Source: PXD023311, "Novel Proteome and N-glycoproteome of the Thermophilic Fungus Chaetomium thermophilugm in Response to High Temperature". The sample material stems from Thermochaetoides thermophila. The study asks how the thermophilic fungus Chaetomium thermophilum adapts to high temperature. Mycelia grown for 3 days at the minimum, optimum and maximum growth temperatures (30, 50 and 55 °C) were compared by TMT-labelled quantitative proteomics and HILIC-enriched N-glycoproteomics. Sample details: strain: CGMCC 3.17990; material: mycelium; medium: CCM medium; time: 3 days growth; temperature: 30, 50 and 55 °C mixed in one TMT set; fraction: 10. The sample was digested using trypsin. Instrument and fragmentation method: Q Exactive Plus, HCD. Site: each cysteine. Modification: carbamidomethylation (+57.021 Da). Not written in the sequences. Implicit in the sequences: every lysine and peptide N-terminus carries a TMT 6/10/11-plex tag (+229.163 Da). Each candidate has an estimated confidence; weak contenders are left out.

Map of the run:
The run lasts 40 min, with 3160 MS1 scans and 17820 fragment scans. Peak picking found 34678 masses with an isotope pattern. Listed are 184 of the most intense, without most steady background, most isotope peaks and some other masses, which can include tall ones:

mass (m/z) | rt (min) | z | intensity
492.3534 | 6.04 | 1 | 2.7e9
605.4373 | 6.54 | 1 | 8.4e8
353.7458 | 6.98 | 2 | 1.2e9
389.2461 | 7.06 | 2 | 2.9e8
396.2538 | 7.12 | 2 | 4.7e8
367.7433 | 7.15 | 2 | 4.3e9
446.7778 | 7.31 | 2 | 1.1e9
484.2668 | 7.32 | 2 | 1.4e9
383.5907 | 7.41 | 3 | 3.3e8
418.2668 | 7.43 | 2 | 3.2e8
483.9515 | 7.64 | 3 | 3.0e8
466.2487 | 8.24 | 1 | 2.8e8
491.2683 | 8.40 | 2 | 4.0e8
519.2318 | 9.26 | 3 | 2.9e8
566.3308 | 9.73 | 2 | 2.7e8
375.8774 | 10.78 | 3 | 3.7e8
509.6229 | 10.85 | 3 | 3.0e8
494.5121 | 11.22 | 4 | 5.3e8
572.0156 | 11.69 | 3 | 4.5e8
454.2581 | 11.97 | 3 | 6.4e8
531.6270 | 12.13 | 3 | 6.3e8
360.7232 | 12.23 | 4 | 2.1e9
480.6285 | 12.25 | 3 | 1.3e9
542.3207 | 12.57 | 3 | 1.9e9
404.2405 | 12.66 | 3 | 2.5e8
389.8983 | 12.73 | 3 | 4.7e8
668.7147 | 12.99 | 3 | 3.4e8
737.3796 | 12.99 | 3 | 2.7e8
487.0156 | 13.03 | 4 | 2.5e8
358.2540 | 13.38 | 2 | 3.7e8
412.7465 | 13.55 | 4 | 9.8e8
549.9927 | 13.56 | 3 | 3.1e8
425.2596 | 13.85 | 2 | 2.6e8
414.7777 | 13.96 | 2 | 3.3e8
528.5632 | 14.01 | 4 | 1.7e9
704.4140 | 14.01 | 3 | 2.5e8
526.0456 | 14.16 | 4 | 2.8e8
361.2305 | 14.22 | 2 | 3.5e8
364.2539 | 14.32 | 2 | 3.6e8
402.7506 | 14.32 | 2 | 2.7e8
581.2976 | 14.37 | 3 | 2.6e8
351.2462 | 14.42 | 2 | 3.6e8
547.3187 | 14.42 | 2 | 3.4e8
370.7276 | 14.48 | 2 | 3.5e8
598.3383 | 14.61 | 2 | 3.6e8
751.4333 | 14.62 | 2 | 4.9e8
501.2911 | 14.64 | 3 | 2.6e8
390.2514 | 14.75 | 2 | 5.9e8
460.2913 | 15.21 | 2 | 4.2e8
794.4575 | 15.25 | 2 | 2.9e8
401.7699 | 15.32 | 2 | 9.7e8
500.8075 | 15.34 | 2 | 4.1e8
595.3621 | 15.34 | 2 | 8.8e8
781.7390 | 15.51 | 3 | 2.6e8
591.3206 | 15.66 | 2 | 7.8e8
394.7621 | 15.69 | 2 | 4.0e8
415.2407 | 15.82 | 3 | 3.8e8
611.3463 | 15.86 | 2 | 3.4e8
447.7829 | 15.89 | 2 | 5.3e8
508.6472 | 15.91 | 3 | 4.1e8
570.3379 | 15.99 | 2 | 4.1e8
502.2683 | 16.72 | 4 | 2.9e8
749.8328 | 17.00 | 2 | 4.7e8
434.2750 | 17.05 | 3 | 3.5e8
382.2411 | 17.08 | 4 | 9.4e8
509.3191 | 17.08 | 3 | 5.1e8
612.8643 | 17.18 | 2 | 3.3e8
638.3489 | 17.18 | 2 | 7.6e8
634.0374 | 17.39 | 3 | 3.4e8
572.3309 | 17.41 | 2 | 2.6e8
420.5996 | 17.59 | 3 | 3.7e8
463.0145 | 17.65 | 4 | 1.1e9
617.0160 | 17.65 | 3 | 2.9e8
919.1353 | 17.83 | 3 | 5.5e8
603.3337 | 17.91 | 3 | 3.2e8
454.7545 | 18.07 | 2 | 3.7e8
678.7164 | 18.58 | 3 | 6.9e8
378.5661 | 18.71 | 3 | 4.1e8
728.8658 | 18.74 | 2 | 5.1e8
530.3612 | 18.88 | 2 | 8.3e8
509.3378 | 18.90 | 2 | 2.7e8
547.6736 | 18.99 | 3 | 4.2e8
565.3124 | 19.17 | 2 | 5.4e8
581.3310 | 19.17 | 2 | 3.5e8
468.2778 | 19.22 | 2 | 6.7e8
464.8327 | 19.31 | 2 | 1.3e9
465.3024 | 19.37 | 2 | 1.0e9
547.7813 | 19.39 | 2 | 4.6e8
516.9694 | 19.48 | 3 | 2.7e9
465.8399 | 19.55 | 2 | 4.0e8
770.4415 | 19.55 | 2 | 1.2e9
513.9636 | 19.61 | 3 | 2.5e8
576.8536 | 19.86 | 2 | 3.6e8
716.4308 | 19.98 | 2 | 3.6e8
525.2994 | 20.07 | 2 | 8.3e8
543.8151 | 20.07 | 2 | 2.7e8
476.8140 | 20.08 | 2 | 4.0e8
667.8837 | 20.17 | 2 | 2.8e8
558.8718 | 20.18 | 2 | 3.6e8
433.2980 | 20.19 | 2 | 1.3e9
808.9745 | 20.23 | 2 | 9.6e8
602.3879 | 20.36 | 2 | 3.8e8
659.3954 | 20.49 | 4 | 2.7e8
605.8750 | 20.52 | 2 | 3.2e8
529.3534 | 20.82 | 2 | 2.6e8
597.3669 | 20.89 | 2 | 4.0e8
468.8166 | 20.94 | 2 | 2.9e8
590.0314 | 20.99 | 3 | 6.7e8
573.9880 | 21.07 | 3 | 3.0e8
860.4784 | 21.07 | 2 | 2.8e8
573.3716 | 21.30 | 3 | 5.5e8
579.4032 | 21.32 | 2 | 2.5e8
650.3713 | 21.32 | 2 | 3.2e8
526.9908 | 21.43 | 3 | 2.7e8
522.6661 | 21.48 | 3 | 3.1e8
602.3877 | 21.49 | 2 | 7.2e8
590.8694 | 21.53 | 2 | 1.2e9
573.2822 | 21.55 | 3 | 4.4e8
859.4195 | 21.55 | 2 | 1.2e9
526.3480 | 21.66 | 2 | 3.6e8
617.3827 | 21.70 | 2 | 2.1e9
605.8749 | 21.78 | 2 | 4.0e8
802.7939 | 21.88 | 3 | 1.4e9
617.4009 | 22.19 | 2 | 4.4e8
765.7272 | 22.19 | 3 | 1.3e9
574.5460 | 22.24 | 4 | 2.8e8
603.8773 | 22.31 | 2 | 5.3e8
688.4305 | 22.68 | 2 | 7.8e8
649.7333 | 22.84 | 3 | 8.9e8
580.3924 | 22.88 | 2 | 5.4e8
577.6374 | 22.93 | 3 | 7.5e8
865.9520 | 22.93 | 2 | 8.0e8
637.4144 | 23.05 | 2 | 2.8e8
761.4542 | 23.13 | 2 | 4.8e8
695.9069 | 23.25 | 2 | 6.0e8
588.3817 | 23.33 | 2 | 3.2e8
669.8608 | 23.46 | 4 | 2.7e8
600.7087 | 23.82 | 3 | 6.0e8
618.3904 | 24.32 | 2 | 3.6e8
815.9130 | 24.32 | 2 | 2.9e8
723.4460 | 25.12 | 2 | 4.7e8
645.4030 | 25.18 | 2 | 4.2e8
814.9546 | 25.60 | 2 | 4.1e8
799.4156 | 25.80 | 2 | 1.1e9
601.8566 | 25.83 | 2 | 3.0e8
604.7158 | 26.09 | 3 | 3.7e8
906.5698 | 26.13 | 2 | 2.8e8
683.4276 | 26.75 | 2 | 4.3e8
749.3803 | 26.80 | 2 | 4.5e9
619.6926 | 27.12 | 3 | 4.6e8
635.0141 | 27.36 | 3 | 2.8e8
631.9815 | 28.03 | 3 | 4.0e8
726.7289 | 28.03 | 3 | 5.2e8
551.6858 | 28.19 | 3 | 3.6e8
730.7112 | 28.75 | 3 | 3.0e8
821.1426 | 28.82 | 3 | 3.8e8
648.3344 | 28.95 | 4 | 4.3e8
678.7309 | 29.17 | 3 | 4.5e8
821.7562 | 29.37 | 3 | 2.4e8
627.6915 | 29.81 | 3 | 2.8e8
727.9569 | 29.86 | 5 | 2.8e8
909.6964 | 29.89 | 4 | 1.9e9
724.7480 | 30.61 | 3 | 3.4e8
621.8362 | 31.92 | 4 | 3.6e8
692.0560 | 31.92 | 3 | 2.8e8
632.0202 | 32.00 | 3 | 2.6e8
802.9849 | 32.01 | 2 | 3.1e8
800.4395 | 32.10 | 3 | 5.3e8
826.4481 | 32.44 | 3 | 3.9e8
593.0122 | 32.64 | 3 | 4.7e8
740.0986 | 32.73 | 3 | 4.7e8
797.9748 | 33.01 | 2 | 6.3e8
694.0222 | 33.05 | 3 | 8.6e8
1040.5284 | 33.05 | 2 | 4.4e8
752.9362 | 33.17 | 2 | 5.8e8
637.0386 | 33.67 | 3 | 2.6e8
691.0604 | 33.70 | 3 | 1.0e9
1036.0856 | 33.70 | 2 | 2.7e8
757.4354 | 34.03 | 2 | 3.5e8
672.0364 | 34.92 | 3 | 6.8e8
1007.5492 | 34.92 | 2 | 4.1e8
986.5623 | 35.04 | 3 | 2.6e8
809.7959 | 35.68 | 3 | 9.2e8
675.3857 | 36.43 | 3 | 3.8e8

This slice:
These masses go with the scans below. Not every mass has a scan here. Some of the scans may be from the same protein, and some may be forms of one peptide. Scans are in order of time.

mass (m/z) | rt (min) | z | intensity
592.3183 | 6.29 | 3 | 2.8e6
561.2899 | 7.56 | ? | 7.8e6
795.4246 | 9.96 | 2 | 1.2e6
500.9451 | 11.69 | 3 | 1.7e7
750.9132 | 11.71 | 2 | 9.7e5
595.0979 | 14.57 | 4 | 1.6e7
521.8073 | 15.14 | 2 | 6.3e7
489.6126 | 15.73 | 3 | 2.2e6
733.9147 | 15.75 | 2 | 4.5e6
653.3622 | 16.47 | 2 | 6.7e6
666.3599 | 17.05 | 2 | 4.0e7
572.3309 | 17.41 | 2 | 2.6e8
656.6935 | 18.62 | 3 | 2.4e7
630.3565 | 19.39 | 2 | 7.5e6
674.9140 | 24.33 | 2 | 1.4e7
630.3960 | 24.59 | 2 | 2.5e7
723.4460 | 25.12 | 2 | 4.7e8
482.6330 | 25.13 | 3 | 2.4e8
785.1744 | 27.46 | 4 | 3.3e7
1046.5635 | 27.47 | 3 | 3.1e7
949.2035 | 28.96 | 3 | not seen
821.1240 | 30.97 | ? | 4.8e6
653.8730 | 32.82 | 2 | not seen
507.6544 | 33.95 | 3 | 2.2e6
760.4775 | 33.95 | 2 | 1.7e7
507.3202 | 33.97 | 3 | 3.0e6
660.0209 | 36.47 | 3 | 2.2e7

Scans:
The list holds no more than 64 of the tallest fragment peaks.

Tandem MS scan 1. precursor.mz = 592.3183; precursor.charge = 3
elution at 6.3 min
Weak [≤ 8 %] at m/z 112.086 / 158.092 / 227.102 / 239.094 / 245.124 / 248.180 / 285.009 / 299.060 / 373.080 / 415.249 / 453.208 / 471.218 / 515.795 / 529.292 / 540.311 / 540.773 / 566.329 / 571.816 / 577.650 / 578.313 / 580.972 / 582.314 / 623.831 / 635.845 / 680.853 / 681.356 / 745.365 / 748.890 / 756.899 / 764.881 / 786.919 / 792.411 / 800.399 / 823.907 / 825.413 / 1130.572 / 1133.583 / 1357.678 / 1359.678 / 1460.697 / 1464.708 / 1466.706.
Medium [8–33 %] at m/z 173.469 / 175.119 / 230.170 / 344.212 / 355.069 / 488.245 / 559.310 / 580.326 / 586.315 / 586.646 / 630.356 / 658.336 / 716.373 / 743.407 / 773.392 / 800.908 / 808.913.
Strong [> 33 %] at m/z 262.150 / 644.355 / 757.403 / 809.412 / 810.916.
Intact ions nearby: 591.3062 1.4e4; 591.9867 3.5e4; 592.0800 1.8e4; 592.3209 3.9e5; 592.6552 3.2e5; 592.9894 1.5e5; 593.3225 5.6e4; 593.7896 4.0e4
ID: NANESGKQPESR (confidence 99%)
Source protein: HTH La-type RNA-binding domain-containing protein (CTHT_0009940, G0S0G5, Chaetomium thermophilum)
Identified fragments:
112.086: imm(R-NH3)
158.092: y1-NH3+
175.119: y1+
227.102: internal-PE
230.170: cleaved tag
245.124: y2-NH3+
262.150: y2+
344.212: b1+
415.249: b2+
471.218: y4-NH3+
488.245: y4+
515.795: y7++
529.292: b3+
559.310: y8++
571.816: b7-NH3++
580.326: b7++
586.315: p-H2O+++
586.646: p-NH3+++
623.831: y9++
635.845: b8-NH3++
644.355: b8++
658.336: b4+
680.853: y10++
681.356: y10++ M+1
716.373: y11++
745.365: b5+
748.890: b10-NH3++
757.403: b10++
792.411: b11-NH3++

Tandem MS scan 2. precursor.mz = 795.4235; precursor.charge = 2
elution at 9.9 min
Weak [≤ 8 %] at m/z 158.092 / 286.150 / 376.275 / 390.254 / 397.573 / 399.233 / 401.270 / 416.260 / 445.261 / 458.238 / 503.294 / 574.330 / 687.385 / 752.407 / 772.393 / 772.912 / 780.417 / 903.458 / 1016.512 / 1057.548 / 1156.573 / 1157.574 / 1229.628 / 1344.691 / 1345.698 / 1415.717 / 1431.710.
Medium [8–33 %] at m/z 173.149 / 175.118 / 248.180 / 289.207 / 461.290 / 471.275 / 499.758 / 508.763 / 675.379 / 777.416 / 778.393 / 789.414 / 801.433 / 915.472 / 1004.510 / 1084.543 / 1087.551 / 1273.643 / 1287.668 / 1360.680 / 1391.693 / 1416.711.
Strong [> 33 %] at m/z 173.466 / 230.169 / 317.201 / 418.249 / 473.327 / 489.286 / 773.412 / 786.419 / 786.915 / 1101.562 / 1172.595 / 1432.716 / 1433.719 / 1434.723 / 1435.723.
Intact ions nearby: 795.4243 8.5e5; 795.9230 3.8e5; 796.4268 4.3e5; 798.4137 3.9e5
ID: STAPTNNTASLGAR (confidence 99%)
Source protein: RNA binding protein (CTHT_0014120, G0S1M4, Chaetomium thermophilum)
Identified fragments:
158.092: y1-NH3+
175.118: y1+
230.169: cleaved tag
286.150: y3-NH3+
289.207: a1+
317.201: b1+
390.254: a2+
399.233: y4-NH3+
416.260: y4+
418.249: b2+
461.290: a3+
471.275: b3-H2O+
489.286: b3+
503.294: y5+
574.330: y6+
675.379: y7+
687.385: b5+
772.393: y8-NH3+
786.419: p-H2O++
786.915: p-NH3++
789.414: y8+
801.433: b6+
903.458: y9+
915.472: b7+
1004.510: y10+
1016.512: b8+
1084.543: y11-NH3+
1087.551: b9+
1101.562: y11+
1156.573: b10-H2O+
1157.574: b10-H2O+ M+1
1172.595: y12+
1273.643: y13+
1287.668: b11+
1344.691: b12+
1345.698: b12+ M+1
1415.717: b13+

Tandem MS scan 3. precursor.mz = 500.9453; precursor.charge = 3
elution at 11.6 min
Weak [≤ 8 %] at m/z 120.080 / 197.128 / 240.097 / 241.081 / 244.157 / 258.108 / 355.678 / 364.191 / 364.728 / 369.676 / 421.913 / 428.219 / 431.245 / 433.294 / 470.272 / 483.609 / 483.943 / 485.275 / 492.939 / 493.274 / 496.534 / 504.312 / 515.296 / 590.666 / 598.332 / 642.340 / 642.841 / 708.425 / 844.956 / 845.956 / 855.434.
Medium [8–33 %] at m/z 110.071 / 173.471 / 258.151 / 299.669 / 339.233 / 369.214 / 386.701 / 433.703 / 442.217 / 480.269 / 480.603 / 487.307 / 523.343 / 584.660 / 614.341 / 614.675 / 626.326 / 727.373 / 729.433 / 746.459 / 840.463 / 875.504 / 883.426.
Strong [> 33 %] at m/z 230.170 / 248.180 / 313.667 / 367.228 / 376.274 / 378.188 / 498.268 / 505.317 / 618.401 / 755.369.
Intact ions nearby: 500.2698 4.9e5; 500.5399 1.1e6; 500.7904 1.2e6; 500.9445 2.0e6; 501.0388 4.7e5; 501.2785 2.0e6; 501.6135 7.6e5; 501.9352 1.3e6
ID: HMQEQLEK (confidence 99%)
Source protein: Eukaryotic translation initiation factor 5B (CTHT_0029840, G0S8G9, Chaetomium thermophilum)
Identified fragments:
110.071: imm(H)
230.170: cleaved tag
240.097: internal-QE-H2O
244.157: y2-H2O++
258.108: internal-QE
313.667: b3++
339.233: a1+
364.728: y4-H2O++
367.228: b1+
369.676: b4-NH3++
376.274: y1+
378.188: b4++
433.703: b5-NH3++
442.217: b5++
470.272: a2+
487.307: y2-H2O+
493.274: y6-H2O++
498.268: b2+
505.317: y2+
598.332: a3+
618.401: y3+
626.326: b3+
727.373: a4+
729.433: y4-NH3+
746.459: y4+
755.369: b4+
855.434: a5+
875.504: y5+
883.426: b5+

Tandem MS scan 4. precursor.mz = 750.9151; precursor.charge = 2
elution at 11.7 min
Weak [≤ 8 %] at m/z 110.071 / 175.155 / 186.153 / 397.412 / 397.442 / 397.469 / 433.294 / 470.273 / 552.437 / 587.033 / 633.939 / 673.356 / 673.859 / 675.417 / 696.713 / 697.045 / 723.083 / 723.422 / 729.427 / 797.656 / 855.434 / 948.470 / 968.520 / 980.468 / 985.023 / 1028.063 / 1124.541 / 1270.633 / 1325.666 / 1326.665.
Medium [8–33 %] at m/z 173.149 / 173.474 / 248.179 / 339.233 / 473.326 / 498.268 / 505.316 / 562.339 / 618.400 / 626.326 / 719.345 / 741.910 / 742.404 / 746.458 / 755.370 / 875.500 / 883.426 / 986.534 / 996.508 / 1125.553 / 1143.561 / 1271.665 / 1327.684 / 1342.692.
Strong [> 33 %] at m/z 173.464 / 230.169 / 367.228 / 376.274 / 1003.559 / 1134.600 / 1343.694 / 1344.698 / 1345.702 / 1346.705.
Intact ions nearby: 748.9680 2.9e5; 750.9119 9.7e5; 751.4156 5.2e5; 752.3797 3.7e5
The same neutral mass as scan 3, at another charge and at about the same time. Shared peaks include that scan's b3+, b4+, b5+, y1+, y2+, y3+, y4+ and y5+.
ID: HMQEQLEK (confidence 99%)
Source protein: Eukaryotic translation initiation factor 5B (CTHT_0029840, G0S8G9, Chaetomium thermophilum)
Identified fragments:
110.071: imm(H)
230.169: cleaved tag
339.233: a1+
367.228: b1+
376.274: y1+
470.273: a2+
498.268: b2+
505.316: y2+
618.400: y3+
626.326: b3+
729.427: y4-NH3+
741.910: p-H2O++
742.404: p-NH3++
746.458: y4+
755.370: b4+
855.434: a5+
875.500: y5+
883.426: b5+
968.520: a6+
986.534: y6-NH3+
996.508: b6+
1003.559: y6+
1125.553: b7+
1134.600: y7+

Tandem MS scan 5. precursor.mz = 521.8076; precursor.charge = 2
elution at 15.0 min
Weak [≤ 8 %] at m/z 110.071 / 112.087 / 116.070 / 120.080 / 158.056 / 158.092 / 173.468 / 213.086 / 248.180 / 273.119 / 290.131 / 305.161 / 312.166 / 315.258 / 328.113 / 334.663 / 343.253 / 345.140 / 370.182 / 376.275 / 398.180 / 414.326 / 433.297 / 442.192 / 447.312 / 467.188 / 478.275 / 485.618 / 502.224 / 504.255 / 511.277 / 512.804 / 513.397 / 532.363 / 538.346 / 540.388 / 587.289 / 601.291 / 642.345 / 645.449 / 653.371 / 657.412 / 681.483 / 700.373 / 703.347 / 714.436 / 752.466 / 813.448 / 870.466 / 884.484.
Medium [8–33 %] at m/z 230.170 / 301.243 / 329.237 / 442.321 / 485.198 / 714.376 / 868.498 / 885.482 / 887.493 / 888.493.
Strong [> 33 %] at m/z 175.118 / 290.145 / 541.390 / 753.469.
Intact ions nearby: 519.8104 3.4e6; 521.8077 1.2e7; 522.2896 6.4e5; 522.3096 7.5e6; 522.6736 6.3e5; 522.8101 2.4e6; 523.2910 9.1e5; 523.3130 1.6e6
ID: VIVPDDR (confidence 98%)
Source protein: Obg-like ATPase 1 (CTHT_0053310, G0SDX2, Chaetomium thermophilum)
Identified fragments:
112.087: imm(R-NH3)
158.092: y1-NH3+
175.118: y1+
213.086: internal-PD
230.170: cleaved tag
273.119: y2-NH3+
290.145: y2+
301.243: a1+
328.113: internal-PDD
329.237: b1+
414.326: a2+
442.321: b2+
485.198: y4-NH3+
502.224: y4+
512.804: p-H2O++
513.397: a3+
541.390: b3+
601.291: y5+
714.376: y6+
753.469: b5+
868.498: b6+

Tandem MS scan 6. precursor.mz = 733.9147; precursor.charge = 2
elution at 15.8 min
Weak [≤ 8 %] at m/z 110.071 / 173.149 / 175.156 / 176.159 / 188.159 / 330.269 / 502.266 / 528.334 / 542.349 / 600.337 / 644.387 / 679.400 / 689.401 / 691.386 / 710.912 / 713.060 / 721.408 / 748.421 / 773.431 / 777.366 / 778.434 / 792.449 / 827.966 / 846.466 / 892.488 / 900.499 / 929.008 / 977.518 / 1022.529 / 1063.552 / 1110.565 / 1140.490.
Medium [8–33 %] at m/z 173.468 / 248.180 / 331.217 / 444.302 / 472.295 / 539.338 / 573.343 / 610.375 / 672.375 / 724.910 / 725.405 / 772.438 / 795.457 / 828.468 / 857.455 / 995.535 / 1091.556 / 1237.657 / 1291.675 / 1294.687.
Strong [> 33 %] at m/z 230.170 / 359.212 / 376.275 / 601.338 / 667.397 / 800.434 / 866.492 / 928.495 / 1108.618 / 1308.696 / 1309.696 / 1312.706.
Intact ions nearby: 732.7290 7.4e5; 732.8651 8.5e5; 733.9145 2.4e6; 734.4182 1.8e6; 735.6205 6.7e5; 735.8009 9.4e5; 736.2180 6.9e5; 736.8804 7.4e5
ID: ELEAQGAYK (confidence 99%)
Source protein: Oxidoreductase-like protein (CTHT_0016700, G0S2C0, Chaetomium thermophilum)
Identified fragments:
230.170: cleaved tag
331.217: a1+
359.212: b1+
376.275: y1+
444.302: a2+
472.295: b2+
539.338: y2+
573.343: a3+
601.338: b3+
610.375: y3+
667.397: y4+
672.375: b4+
724.910: p-H2O++
725.405: p-NH3++
772.438: a5+
778.434: y5-NH3+
795.457: y5+
800.434: b5+
857.455: b6+
866.492: y6+
900.499: a7+
928.495: b7+
977.518: y7-H2O+
995.535: y7+
1091.556: b8+
1108.618: y8+

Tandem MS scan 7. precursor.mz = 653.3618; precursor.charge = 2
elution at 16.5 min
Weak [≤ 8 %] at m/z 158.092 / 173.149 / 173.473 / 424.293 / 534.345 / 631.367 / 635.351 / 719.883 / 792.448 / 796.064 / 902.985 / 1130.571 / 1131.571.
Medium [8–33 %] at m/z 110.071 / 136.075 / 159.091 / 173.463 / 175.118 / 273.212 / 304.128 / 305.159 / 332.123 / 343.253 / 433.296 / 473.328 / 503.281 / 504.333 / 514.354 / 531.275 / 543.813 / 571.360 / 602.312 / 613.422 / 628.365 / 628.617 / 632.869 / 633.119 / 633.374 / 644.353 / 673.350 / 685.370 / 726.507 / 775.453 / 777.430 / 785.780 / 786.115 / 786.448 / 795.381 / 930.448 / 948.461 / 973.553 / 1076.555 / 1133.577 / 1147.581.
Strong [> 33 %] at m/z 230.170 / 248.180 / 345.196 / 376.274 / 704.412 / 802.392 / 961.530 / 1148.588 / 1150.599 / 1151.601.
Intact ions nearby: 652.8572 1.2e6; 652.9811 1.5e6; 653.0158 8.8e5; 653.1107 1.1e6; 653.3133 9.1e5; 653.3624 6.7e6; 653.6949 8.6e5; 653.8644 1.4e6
ID: DWAAEQK (confidence 99%)
Source protein: Exopolyphosphatase-like protein (CTHT_0035580, G0S6Z4, Chaetomium thermophilum)
Identified fragments:
159.091: imm(W)
230.170: cleaved tag
345.196: b1+
376.274: y1+
503.281: a2+
504.333: y2+
531.275: b2+
602.312: b3+
633.374: y3+
644.353: p-H2O++
673.350: b4+
704.412: y4+
775.453: y5+
802.392: b5+
930.448: b6+
961.530: y6+

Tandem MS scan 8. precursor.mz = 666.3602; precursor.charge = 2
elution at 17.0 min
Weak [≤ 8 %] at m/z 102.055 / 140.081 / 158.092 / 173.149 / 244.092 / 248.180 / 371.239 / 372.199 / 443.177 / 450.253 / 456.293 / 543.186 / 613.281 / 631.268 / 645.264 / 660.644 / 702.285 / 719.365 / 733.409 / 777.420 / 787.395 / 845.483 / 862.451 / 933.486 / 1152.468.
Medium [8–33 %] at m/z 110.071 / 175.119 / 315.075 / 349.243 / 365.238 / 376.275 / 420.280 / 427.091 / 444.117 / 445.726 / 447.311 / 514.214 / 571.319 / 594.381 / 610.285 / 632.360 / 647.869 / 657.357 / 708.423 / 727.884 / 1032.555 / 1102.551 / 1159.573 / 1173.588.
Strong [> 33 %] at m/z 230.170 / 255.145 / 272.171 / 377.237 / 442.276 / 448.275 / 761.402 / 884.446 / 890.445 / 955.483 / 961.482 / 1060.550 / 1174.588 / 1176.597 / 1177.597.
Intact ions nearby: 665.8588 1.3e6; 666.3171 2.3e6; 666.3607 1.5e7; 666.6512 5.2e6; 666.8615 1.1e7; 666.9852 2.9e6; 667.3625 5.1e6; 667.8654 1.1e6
ID: FAPSEEAVPR (confidence 99%)
Source protein: Glutathione synthetase (CTHT_0023990, G0S540, Chaetomium thermophilum)
Identified fragments:
102.055: imm(E)
158.092: y1-NH3+
175.119: y1+
230.170: cleaved tag
255.145: y2-NH3+
272.171: y2+
349.243: a1+
371.239: y3+
377.237: b1+
420.280: a2+
442.276: y4+
443.177: internal-PSEE
448.275: b2+
514.214: internal-PSEEA
571.319: y5+
613.281: internal-PSEEAV
632.360: b4+
657.357: p-H2O++
733.409: a5+
761.402: b5+
787.395: y7+
862.451: a6+
884.446: y8+
890.445: b6+
933.486: a7+
955.483: y9+
961.482: b7+
1032.555: a8+
1060.550: b8+

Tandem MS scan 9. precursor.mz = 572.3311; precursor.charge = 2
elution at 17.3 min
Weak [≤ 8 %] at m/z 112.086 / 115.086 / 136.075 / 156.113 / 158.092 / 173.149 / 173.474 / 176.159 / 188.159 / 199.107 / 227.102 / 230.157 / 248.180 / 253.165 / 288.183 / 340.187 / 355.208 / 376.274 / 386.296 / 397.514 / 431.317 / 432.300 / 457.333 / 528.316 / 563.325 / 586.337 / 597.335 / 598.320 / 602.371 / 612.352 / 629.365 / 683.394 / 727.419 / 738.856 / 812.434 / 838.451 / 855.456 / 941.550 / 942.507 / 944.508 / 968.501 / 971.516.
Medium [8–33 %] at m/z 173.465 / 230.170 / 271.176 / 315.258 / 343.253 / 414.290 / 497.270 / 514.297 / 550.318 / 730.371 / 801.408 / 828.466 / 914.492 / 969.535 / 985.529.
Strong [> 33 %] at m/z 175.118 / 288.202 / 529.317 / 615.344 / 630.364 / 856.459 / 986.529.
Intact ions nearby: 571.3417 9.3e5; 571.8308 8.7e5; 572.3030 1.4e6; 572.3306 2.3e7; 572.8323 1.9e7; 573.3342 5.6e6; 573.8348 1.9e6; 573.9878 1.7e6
ID: LADTPELR (confidence 99%)
Source protein: Single-stranded DNA-binding protein (CTHT_0025560, G0S604, Chaetomium thermophilum)
Identified fragments:
112.086: imm(R-NH3)
158.092: y1-NH3+
175.118: y1+
199.107: internal-TP
227.102: internal-PE
230.170: cleaved tag
271.176: y2-NH3+
288.202: y2+
315.258: a1+
340.187: internal-PEL
343.253: b1+
386.296: a2+
414.290: b2+
497.270: y4-NH3+
514.297: y4+
529.317: b3+
563.325: p-H2O++
597.335: y5-H2O+
598.320: y5-NH3+
602.371: a4+
612.352: b4-H2O+
615.344: y5+
630.364: b4+
727.419: b5+
730.371: y6+
801.408: y7+
828.466: a6+
838.451: b6-H2O+
856.459: b6+
941.550: a7+
969.535: b7+

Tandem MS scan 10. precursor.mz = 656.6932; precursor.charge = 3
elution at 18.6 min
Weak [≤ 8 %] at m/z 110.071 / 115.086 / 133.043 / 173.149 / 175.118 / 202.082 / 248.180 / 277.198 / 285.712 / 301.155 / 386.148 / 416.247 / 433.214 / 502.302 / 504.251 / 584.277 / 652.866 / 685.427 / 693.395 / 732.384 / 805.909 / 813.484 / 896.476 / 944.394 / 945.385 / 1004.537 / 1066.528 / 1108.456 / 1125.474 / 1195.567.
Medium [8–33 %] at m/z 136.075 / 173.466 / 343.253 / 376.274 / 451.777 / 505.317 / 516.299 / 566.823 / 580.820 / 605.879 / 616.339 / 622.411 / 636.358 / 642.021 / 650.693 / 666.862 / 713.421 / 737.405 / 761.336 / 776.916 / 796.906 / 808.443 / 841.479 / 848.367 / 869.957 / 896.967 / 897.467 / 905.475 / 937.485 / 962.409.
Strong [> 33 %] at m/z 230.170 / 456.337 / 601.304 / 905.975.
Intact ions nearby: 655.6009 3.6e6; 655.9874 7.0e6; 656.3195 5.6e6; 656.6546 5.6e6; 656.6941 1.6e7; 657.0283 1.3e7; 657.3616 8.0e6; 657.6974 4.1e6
ID: WKEEEATMEK (confidence 99%)
Source protein: Obg-like ATPase 1 (CTHT_0053310, G0SDX2, Chaetomium thermophilum)
Identified fragments:
230.170: cleaved tag
376.274: y1+
416.247: b1+
451.777: b3++
505.317: y2+
516.299: b4++
580.820: b5++
616.339: b6++
636.358: y3+
650.693: p-H2O+++
666.862: b7++
732.384: b8++
737.405: y4+
776.916: y9++
796.906: b9++
808.443: y5+
937.485: y6+
1066.528: y7+
1195.567: y8+

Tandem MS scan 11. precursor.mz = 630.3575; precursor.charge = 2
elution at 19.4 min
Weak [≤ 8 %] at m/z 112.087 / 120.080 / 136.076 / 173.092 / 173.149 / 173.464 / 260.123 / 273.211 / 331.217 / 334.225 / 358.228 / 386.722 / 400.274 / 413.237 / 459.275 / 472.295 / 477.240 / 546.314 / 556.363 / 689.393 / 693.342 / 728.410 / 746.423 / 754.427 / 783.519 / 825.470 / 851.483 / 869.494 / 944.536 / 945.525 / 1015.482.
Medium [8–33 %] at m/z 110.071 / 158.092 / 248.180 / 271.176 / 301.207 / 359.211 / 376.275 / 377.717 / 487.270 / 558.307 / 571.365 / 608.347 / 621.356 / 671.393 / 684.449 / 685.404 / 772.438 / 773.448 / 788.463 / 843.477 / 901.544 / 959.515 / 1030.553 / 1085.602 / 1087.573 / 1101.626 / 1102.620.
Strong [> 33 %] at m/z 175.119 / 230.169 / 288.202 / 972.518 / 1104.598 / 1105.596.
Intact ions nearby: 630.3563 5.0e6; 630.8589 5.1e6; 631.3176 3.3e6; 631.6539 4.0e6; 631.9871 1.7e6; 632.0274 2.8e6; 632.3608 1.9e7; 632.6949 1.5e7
ID: AGEALTAELR (confidence 99%)
Source protein: NAD(P)-binding protein (CTHT_0014720, G0S1T2, Chaetomium thermophilum)
Identified fragments:
112.087: imm(R-NH3)
158.092: y1-NH3+
173.092: internal-TA
175.119: y1+
230.169: cleaved tag
271.176: y2-NH3+
273.211: a1+
288.202: y2+
301.207: b1+
358.228: b2+
459.275: a3+
487.270: b3+
558.307: b4+
621.356: p-H2O++
671.393: b5+
754.427: b6-H2O+
772.438: b6+
773.448: y7+
825.470: b7-H2O+
843.477: b7+
959.515: y9+
972.518: b8+
1085.602: b9+

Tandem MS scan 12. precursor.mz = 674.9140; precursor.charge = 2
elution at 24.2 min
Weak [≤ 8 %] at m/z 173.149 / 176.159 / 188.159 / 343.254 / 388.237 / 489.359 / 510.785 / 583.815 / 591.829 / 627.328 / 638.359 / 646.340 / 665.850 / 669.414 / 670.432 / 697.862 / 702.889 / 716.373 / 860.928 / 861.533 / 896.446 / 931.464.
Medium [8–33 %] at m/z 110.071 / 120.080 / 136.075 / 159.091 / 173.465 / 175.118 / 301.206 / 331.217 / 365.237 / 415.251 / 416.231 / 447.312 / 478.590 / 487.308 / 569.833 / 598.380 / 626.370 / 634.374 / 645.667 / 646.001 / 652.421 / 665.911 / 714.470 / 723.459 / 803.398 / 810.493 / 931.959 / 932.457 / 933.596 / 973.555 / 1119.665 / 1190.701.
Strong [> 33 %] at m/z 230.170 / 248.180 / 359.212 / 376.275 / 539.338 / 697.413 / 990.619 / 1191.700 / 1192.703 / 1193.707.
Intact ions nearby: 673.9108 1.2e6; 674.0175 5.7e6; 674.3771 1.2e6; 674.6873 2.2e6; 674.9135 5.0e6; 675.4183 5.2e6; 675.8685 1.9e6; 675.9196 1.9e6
ID: EGPLALYK (confidence 99%)
Source protein: Putative mitochondrial succinate-fumarate transporter protein (CTHT_0021790, G0S3M5, Chaetomium thermophilum)
Identified fragments:
136.075: imm(Y)
230.170: cleaved tag
331.217: a1+
359.212: b1+
376.275: y1+
388.237: a2+
416.231: b2+
539.338: y2+
598.380: a4+
626.370: b4+
652.421: y3+
665.911: p-H2O++
669.414: a5+
697.413: b5+
723.459: y4+
810.493: b6+
933.596: y6+
973.555: b7+
990.619: y7+

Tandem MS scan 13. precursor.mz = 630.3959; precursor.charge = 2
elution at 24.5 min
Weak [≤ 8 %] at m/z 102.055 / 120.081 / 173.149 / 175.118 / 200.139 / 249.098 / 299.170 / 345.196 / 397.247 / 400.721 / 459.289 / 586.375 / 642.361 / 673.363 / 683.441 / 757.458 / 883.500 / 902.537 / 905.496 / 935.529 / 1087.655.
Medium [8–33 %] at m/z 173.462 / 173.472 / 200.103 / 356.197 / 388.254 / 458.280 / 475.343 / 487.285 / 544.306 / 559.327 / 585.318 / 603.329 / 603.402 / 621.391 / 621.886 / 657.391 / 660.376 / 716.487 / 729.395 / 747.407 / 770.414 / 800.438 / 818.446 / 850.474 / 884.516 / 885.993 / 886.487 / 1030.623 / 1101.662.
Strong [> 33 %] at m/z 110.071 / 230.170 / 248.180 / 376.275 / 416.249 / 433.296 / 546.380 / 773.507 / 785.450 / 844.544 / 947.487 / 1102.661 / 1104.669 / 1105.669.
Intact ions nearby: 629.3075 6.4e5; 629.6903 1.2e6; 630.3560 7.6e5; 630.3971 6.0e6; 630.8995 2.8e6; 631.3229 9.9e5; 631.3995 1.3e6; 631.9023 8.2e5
ID: WAGLQVK (confidence 99%)
Source protein: Very-long-chain 3-oxoacyl-CoA reductase (CTHT_0036260, G0S7B5, Chaetomium thermophilum)
Identified fragments:
230.170: cleaved tag
299.170: internal-GLQ
376.275: y1+
388.254: a1+
416.249: b1+
459.289: a2+
475.343: y2+
487.285: b2+
544.306: b3+
586.375: y3-NH3+
603.402: y3+
621.391: p-H2O++
621.886: p-NH3++
657.391: b4+
716.487: y4+
757.458: a5+
773.507: y5+
785.450: b5+
844.544: y6+
884.516: b6+

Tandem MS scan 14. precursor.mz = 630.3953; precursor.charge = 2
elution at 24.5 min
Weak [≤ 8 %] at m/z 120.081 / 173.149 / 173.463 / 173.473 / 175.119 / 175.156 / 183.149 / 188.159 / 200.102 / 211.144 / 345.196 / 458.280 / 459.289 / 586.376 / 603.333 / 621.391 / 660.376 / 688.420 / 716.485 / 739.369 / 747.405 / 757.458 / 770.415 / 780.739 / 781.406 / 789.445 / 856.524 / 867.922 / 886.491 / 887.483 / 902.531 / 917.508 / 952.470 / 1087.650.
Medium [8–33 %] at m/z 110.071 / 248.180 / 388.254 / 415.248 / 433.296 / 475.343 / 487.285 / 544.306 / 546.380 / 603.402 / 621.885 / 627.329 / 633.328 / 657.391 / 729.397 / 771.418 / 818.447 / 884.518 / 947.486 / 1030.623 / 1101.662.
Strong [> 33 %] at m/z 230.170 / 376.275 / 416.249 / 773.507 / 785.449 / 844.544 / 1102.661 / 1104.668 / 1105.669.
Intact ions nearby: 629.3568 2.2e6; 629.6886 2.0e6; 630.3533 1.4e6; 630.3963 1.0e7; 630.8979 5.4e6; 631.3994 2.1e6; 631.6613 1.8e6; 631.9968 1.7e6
The same precursor as scan 13 and at about the same time. Recurring here: scan 13's b5+, b6+, y1+, y2+, y3+, y4+, y5+ and y6+.
ID: WAGLQVK (confidence 99%)
Source protein: Very-long-chain 3-oxoacyl-CoA reductase (CTHT_0036260, G0S7B5, Chaetomium thermophilum)
Identified fragments:
230.170: cleaved tag
376.275: y1+
388.254: a1+
416.249: b1+
459.289: a2+
475.343: y2+
487.285: b2+
544.306: b3+
586.376: y3-NH3+
603.402: y3+
621.391: p-H2O++
621.885: p-NH3++
657.391: b4+
716.485: y4+
757.458: a5+
773.507: y5+
785.449: b5+
844.544: y6+
856.524: a6+
884.518: b6+

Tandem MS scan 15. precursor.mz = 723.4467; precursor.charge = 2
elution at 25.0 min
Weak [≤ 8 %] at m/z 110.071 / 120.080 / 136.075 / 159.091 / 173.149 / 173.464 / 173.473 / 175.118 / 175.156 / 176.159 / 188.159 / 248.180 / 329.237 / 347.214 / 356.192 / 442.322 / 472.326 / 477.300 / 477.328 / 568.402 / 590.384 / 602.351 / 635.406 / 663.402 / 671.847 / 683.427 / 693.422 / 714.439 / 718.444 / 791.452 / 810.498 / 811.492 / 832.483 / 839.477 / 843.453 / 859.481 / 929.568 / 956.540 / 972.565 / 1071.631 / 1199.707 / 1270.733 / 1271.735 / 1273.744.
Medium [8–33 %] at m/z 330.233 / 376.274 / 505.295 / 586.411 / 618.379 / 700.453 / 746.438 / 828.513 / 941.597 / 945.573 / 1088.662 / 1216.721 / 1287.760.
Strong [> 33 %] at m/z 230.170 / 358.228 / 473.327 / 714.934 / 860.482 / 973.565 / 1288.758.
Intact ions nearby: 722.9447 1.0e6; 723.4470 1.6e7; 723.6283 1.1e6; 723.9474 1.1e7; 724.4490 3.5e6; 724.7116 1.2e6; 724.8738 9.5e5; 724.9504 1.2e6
ID: QFLQNLPK (confidence 99%)
Source protein: Single-stranded DNA-binding protein (CTHT_0025560, G0S604, Chaetomium thermophilum)
Identified fragments:
120.080: imm(F)
230.170: cleaved tag
330.233: a1+
356.192: internal-LQN
358.228: b1+
376.274: y1+
473.327: y2+
477.300: a2+
505.295: b2+
568.402: y3-H2O+
586.411: y3+
590.384: a3+
618.379: b3+
683.427: y4-NH3+
700.453: y4+
714.439: p-H2O++
714.934: p-NH3++
718.444: a4+
746.438: b4+
811.492: y5-NH3+
828.513: y5+
832.483: a5+
843.453: b5-NH3+
860.482: b5+
941.597: y6+
945.573: a6+
956.540: b6-NH3+
973.565: b6+
1071.631: y7-NH3+
1088.662: y7+

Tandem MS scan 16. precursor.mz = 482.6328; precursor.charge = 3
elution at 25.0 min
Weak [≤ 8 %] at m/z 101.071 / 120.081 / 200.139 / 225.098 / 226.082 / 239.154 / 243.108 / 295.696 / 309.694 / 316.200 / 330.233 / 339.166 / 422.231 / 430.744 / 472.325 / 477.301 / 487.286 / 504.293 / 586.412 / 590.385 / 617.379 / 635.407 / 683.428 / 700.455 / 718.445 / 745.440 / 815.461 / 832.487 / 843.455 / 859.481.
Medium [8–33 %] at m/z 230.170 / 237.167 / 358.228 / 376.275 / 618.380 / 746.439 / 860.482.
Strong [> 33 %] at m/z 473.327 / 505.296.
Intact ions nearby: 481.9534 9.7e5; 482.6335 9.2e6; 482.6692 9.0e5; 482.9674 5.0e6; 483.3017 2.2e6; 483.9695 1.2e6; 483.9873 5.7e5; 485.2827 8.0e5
Same neutral mass as scan 15, at another charge and at about the same time. The peaks in common include that scan's b2+, b3+, b4+, b5+, y1+, y2+, y3+ and y4+.
ID: QFLQNLPK (confidence 99%)
Source protein: Single-stranded DNA-binding protein (CTHT_0025560, G0S604, Chaetomium thermophilum)
Identified fragments:
101.071: imm(Q)
120.081: imm(F)
230.170: cleaved tag
237.167: y2++
243.108: internal-QN
330.233: a1+
358.228: b1+
376.275: y1+
473.327: y2+
477.301: a2+
487.286: b2-H2O+
505.296: b2+
586.412: y3+
590.385: a3+
618.380: b3+
683.428: y4-NH3+
700.455: y4+
718.445: a4+
746.439: b4+
832.487: a5+
843.455: b5-NH3+
860.482: b5+

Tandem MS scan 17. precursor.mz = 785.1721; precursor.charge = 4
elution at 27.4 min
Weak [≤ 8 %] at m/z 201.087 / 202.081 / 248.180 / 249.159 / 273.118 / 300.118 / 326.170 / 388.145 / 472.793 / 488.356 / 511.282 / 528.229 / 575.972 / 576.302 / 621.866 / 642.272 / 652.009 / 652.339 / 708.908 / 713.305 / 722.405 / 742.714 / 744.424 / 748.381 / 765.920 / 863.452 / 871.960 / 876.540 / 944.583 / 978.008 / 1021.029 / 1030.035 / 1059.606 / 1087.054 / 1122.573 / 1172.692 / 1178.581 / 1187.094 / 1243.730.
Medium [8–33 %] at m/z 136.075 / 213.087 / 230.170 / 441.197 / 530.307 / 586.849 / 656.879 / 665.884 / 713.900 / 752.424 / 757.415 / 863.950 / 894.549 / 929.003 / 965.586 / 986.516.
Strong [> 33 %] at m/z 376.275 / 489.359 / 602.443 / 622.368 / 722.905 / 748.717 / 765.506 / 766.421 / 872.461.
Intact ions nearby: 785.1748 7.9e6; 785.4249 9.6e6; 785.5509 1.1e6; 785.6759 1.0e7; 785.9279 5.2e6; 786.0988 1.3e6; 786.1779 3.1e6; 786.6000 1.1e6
ID: KLEDDIASNSPDLDSNAEYILK (confidence 99%)
Source protein: Tubulin-specific chaperone A (CTHT_0054210, G0SBN5, Chaetomium thermophilum)
Identified fragments:
136.075: imm(Y)
201.087: internal-AE
202.081: internal-SN
213.087: internal-PD
230.170: cleaved tag
273.118: internal-ASN
300.118: internal-SPD
326.170: internal-PDL
376.275: y1+
388.145: internal-DSNA
441.197: internal-PDLD
472.793: b4++
489.359: y2+
528.229: internal-PDLDS
530.307: b5++
586.849: b6++
602.443: y3+
622.368: b7++
642.272: internal-PDLDSN
656.879: b8-H2O++
665.884: b8++
713.900: b9-H2O++
722.905: b9++
757.415: b10-H2O++
765.506: y4+
766.421: b10++
863.452: b12-H2O++
863.950: b12-NH3++
872.461: b12++
876.540: y5-H2O+
894.549: y5+
929.003: b13++
944.583: b4+
965.586: y6+
978.008: b14-NH3++
986.516: b14++
1021.029: b15-H2O++
1030.035: b15++
1059.606: b5+
1087.054: b16++
1122.573: b17++
1172.692: b6+
1178.581: b18-NH3++
1187.094: b18++
1243.730: b7+

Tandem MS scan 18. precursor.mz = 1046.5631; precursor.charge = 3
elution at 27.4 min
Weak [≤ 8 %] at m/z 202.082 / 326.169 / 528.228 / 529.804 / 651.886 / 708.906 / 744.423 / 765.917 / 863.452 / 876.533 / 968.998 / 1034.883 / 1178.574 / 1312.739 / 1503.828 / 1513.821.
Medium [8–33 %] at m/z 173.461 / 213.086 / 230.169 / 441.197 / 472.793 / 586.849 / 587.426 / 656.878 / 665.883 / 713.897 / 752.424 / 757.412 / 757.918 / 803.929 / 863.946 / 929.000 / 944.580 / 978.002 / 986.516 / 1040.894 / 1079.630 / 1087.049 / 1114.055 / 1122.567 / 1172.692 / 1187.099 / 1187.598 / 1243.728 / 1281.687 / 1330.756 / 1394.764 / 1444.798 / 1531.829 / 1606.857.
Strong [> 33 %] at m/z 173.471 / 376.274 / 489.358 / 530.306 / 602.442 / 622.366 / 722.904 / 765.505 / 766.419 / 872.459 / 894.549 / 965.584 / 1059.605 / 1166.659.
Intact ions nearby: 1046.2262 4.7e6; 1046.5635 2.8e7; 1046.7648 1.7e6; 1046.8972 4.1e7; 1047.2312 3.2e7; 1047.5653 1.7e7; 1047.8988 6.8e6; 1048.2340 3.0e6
The same neutral mass as scan 17, in a different charge state and at about the same time. Recurring here: that scan's b17++, b18++, y1+, y2+, y3+, y4+, y5+ and y6+.
ID: KLEDDIASNSPDLDSNAEYILK (confidence 99%)
Source protein: Tubulin-specific chaperone A (CTHT_0054210, G0SBN5, Chaetomium thermophilum)
Identified fragments:
202.082: internal-SN
213.086: internal-PD
230.169: cleaved tag
326.169: internal-PDL
376.274: y1+
441.197: internal-PDLD
472.793: b4++
489.358: y2+
528.228: internal-PDLDS
530.306: b5++
586.849: b6++
587.426: b1+
602.442: y3+
622.366: b7++
656.878: b8-H2O++
665.883: b8++
713.897: b9-H2O++
722.904: b9++
757.412: b10-H2O++
757.918: b10-H2O++ M+1
765.505: y4+
766.419: b10++
803.929: y12++
863.452: b12-H2O++
863.946: b12-NH3++
872.459: b12++
876.533: y5-H2O+
894.549: y5+
929.000: b13++
944.580: b4+
965.584: y6+
978.002: b14-NH3++
986.516: b14++
1040.894: p-NH3+++
1059.605: b5+
1079.630: y7+
1087.049: b16++
1114.055: b17-NH3++
1122.567: b17++
1166.659: y8+
1172.692: b6+
1178.574: b18-NH3++
1187.099: b18++
1187.598: b18++ M+1
1243.728: b7+
1281.687: y9+
1312.739: b8-H2O+
1330.756: b8+
1394.764: y10+
1444.798: b9+
1503.828: a10+
1513.821: b10-H2O+
1531.829: b10+
1606.857: y12+

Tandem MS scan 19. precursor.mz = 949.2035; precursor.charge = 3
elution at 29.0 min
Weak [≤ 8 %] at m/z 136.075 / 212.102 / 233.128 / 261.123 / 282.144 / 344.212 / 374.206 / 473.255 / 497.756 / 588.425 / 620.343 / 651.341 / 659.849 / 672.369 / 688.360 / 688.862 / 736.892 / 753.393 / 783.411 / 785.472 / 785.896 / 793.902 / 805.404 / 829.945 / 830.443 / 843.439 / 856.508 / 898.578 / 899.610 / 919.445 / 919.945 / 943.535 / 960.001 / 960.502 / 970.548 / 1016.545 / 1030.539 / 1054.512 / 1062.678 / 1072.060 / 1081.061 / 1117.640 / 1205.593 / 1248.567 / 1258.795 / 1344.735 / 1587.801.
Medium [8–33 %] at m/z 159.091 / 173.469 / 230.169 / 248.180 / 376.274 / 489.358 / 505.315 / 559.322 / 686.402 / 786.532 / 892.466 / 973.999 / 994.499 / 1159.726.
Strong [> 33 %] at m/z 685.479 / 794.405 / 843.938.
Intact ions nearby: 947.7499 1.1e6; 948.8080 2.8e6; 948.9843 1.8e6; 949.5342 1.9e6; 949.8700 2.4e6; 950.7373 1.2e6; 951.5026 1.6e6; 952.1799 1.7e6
ID: NEWTKPEEDVPYLTPVLK (confidence 99%)
Source protein: Cytochrome b-c1 complex subunit 7 (CTHT_0063540, G0SEF3, Chaetomium thermophilum)
Identified fragments:
136.075: imm(Y)
159.091: imm(W)
230.169: cleaved tag
233.128: internal-PY-CO
261.123: internal-PY
344.212: b1+
374.206: internal-PYL
376.274: y1+
473.255: b2+
489.358: y2+
559.322: b5++
588.425: y3+
672.369: b7++
685.479: y4+
736.892: b8++
785.896: b9-NH3++
786.532: y5+
794.405: b9++
843.938: b10++
892.466: b11++
899.610: y6+
973.999: b12++
1030.539: b13++
1062.678: y7+
1072.060: b14-H2O++
1081.061: b14++
1117.640: b5+
1159.726: y8+
1258.795: y9+
1587.801: b9+

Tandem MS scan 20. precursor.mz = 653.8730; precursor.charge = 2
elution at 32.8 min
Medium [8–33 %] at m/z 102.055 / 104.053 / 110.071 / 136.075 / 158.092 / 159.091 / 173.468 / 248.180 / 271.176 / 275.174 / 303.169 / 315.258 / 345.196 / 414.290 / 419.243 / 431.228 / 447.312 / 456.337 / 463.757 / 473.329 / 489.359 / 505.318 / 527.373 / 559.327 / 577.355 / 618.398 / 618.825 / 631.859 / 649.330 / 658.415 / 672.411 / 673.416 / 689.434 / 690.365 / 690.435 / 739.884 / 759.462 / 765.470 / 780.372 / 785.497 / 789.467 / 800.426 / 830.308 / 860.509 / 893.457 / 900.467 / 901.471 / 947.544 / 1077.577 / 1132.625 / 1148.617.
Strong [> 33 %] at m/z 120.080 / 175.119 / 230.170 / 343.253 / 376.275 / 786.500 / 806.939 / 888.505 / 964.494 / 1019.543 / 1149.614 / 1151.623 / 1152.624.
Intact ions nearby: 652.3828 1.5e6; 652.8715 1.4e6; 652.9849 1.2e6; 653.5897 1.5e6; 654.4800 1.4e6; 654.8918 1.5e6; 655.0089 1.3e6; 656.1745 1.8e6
ID: IALMTEMLR (confidence 99%)
Source protein: DENN domain-containing protein (CTHT_0008730, G0S048, Chaetomium thermophilum)
Identified fragments:
102.055: imm(E)
104.053: imm(M)
158.092: y1-NH3+
175.119: y1+
230.170: cleaved tag
271.176: y2-NH3+
315.258: a1+
343.253: b1+
414.290: b2+
419.243: y3+
527.373: b3+
649.330: y5+
658.415: b4+
759.462: b5+
780.372: y6+
860.509: a6+
888.505: b6+
893.457: y7+
964.494: y8+
1019.543: b7+
1132.625: b8+

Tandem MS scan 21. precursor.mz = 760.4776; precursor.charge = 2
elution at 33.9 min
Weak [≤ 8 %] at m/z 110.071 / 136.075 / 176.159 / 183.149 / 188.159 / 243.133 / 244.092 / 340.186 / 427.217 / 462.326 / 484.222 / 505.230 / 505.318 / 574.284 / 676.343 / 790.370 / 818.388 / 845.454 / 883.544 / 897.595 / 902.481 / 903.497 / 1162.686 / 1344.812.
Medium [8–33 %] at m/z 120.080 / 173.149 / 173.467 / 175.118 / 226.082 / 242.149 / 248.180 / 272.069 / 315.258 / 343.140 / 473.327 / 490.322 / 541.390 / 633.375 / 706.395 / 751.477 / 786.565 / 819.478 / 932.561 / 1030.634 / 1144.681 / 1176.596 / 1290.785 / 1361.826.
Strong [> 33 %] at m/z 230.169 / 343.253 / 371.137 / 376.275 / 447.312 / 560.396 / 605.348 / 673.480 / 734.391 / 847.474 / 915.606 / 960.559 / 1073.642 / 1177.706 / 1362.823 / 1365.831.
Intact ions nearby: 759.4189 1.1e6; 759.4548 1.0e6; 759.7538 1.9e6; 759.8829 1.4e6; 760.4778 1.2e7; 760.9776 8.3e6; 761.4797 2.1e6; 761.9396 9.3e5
ID: LFDEIILAK (confidence 99%)
Source protein: DENN domain-containing protein (CTHT_0008730, G0S048, Chaetomium thermophilum)
Identified fragments:
120.080: imm(F)
230.169: cleaved tag
243.133: internal-EI
315.258: a1+
343.253: b1+
376.275: y1+
447.312: y2+
462.326: a2+
490.322: b2+
505.230: internal-FDEI
560.396: y3+
605.348: b3+
673.480: y4+
706.395: a4+
734.391: b4+
751.477: p-H2O++
786.565: y5+
819.478: a5+
847.474: b5+
897.595: y6-H2O+
915.606: y6+
932.561: a6+
960.559: b6+
1030.634: y7+
1073.642: b7+
1144.681: b8+
1177.706: y8+

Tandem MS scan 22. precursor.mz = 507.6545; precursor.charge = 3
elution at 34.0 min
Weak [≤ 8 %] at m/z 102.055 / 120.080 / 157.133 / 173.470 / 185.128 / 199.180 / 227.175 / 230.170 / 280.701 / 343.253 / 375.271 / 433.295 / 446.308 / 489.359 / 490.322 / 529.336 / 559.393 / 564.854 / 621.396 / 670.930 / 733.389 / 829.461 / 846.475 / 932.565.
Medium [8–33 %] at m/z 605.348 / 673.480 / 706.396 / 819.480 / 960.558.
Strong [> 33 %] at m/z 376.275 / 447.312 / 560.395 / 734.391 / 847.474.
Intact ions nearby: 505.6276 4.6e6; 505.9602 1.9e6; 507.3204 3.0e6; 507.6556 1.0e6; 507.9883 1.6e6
ID: LFDEIILAK via the M+1 peak (confidence 99%)
Source protein: DENN domain-containing protein (CTHT_0008730, G0S048, Chaetomium thermophilum)
Identified fragments:
102.055: imm(E)
120.080: imm(F)
157.133: internal-LA-CO
185.128: internal-LA
199.180: internal-II-CO
227.175: internal-II
230.170: cleaved tag
280.701: y3++
343.253: b1+
376.275: y1+
447.312: y2+
490.322: b2+
560.395: y3+
605.348: b3+
673.480: y4+
706.396: a4+
734.391: b4+
819.480: a5+
829.461: b5-H2O+
847.474: b5+
932.565: a6+
960.558: b6+

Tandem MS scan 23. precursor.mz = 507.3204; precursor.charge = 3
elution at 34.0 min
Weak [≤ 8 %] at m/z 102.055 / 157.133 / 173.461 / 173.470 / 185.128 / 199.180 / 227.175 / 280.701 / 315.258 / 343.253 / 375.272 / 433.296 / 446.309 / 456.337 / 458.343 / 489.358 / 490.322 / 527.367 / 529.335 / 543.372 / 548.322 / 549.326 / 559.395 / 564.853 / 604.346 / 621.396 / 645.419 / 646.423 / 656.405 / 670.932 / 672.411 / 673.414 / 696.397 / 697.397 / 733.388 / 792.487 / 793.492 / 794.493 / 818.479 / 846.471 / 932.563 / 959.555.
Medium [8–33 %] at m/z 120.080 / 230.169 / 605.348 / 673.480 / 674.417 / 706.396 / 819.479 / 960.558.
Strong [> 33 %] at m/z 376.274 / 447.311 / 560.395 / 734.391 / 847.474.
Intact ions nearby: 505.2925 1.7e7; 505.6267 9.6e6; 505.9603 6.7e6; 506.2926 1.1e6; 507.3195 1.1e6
Same neutral mass as scan 21, in a different charge state and at about the same time. Shared peaks include that scan's b3+, b4+, b5+, b6+, y1+, y2+, y3+ and y4+.
ID: LFDEIILAK (confidence 99%)
Source protein: DENN domain-containing protein (CTHT_0008730, G0S048, Chaetomium thermophilum)
Identified fragments:
102.055: imm(E)
120.080: imm(F)
157.133: internal-LA-CO
185.128: internal-LA
199.180: internal-II-CO
227.175: internal-II
230.169: cleaved tag
280.701: y3++
315.258: a1+
343.253: b1+
376.274: y1+
447.311: y2+
490.322: b2+
543.372: y3-NH3+
560.395: y3+
605.348: b3+
673.480: y4+
706.396: a4+
734.391: b4+
819.479: a5+
847.474: b5+
932.563: a6+
960.558: b6+

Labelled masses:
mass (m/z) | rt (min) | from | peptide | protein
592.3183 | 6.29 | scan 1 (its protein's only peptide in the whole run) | NANESGKQPESR | HTH La-type RNA-binding domain-containing protein (G0S0G5) (rests on one peptide)
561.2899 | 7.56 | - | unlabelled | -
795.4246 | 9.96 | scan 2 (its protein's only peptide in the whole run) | STAPTNNTASLGAR | RNA binding protein (G0S1M4) (rests on one peptide)
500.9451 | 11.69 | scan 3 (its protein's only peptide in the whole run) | HMQEQLEK | CTHT_0029840 (rests on one peptide)
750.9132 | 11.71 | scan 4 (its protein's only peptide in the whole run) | HMQEQLEK | CTHT_0029840 (rests on one peptide)
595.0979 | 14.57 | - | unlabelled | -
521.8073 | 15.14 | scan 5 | VIVPDDR | Obg-like ATPase 1 (G0SDX2)
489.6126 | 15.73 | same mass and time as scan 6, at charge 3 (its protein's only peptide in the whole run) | ELEAQGAYK | Oxidoreductase-like protein (G0S2C0) (rests on one peptide)
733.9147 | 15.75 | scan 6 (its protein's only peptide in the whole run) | ELEAQGAYK | Oxidoreductase-like protein (G0S2C0) (rests on one peptide)
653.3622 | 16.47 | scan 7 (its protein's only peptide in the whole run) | DWAAEQK | Exopolyphosphatase-like protein (G0S6Z4) (rests on one peptide)
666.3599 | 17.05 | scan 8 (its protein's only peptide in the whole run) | FAPSEEAVPR | Glutathione synthetase (G0S540) (rests on one peptide)
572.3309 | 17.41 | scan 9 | LADTPELR | Single-stranded DNA-binding protein (G0S604)
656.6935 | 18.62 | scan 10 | WKEEEATMEK | Obg-like ATPase 1 (G0SDX2)
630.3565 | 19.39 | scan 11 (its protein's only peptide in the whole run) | AGEALTAELR | NAD(P)-binding protein (G0S1T2) (rests on one peptide)
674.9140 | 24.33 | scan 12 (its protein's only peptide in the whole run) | EGPLALYK | Putative mitochondrial succinate-fumarate transporter protein (G0S3M5) (rests on one peptide)
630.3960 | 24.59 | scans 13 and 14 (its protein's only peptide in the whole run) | WAGLQVK | Very-long-chain 3-oxoacyl-CoA reductase (G0S7B5) (rests on one peptide)
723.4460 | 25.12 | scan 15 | QFLQNLPK | Single-stranded DNA-binding protein (G0S604)
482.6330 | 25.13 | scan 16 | QFLQNLPK | Single-stranded DNA-binding protein (G0S604)
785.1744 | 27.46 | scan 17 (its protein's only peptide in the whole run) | KLEDDIASNSPDLDSNAEYILK | Tubulin-specific chaperone A (G0SBN5) (rests on one peptide)
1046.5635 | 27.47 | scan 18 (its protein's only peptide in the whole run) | KLEDDIASNSPDLDSNAEYILK | Tubulin-specific chaperone A (G0SBN5) (rests on one peptide)
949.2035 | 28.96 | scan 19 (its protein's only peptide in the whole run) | NEWTKPEEDVPYLTPVLK | Cytochrome b-c1 complex subunit 7 (G0SEF3) (rests on one peptide)
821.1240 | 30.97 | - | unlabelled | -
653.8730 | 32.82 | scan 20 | IALMTEMLR | DENN domain-containing protein (G0S048)
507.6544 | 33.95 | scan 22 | LFDEIILAK via the M+1 peak | DENN domain-containing protein (G0S048)
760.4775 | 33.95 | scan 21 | LFDEIILAK | DENN domain-containing protein (G0S048)
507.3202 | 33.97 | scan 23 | LFDEIILAK | DENN domain-containing protein (G0S048)
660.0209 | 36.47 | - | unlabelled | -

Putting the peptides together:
- Scans 5 and 10: 2 peptides of Obg-like ATPase 1 (CTHT_0053310, G0SDX2, Chaetomium thermophilum). These scans cover residues 201-207 and 320-329 of its 594 residues.
- Scans 9, 15 and 16: 2 peptides of Single-stranded DNA-binding protein (CTHT_0025560, G0S604, Chaetomium thermophilum). These scans cover residues 36-43 and 84-91 of its 149 residues.
- Scans 20, 21, 22 and 23: 2 peptides of DENN domain-containing protein (CTHT_0008730, G0S048, Chaetomium thermophilum). These scans cover residues 406-414 and 1015-1023 of its 1156 residues.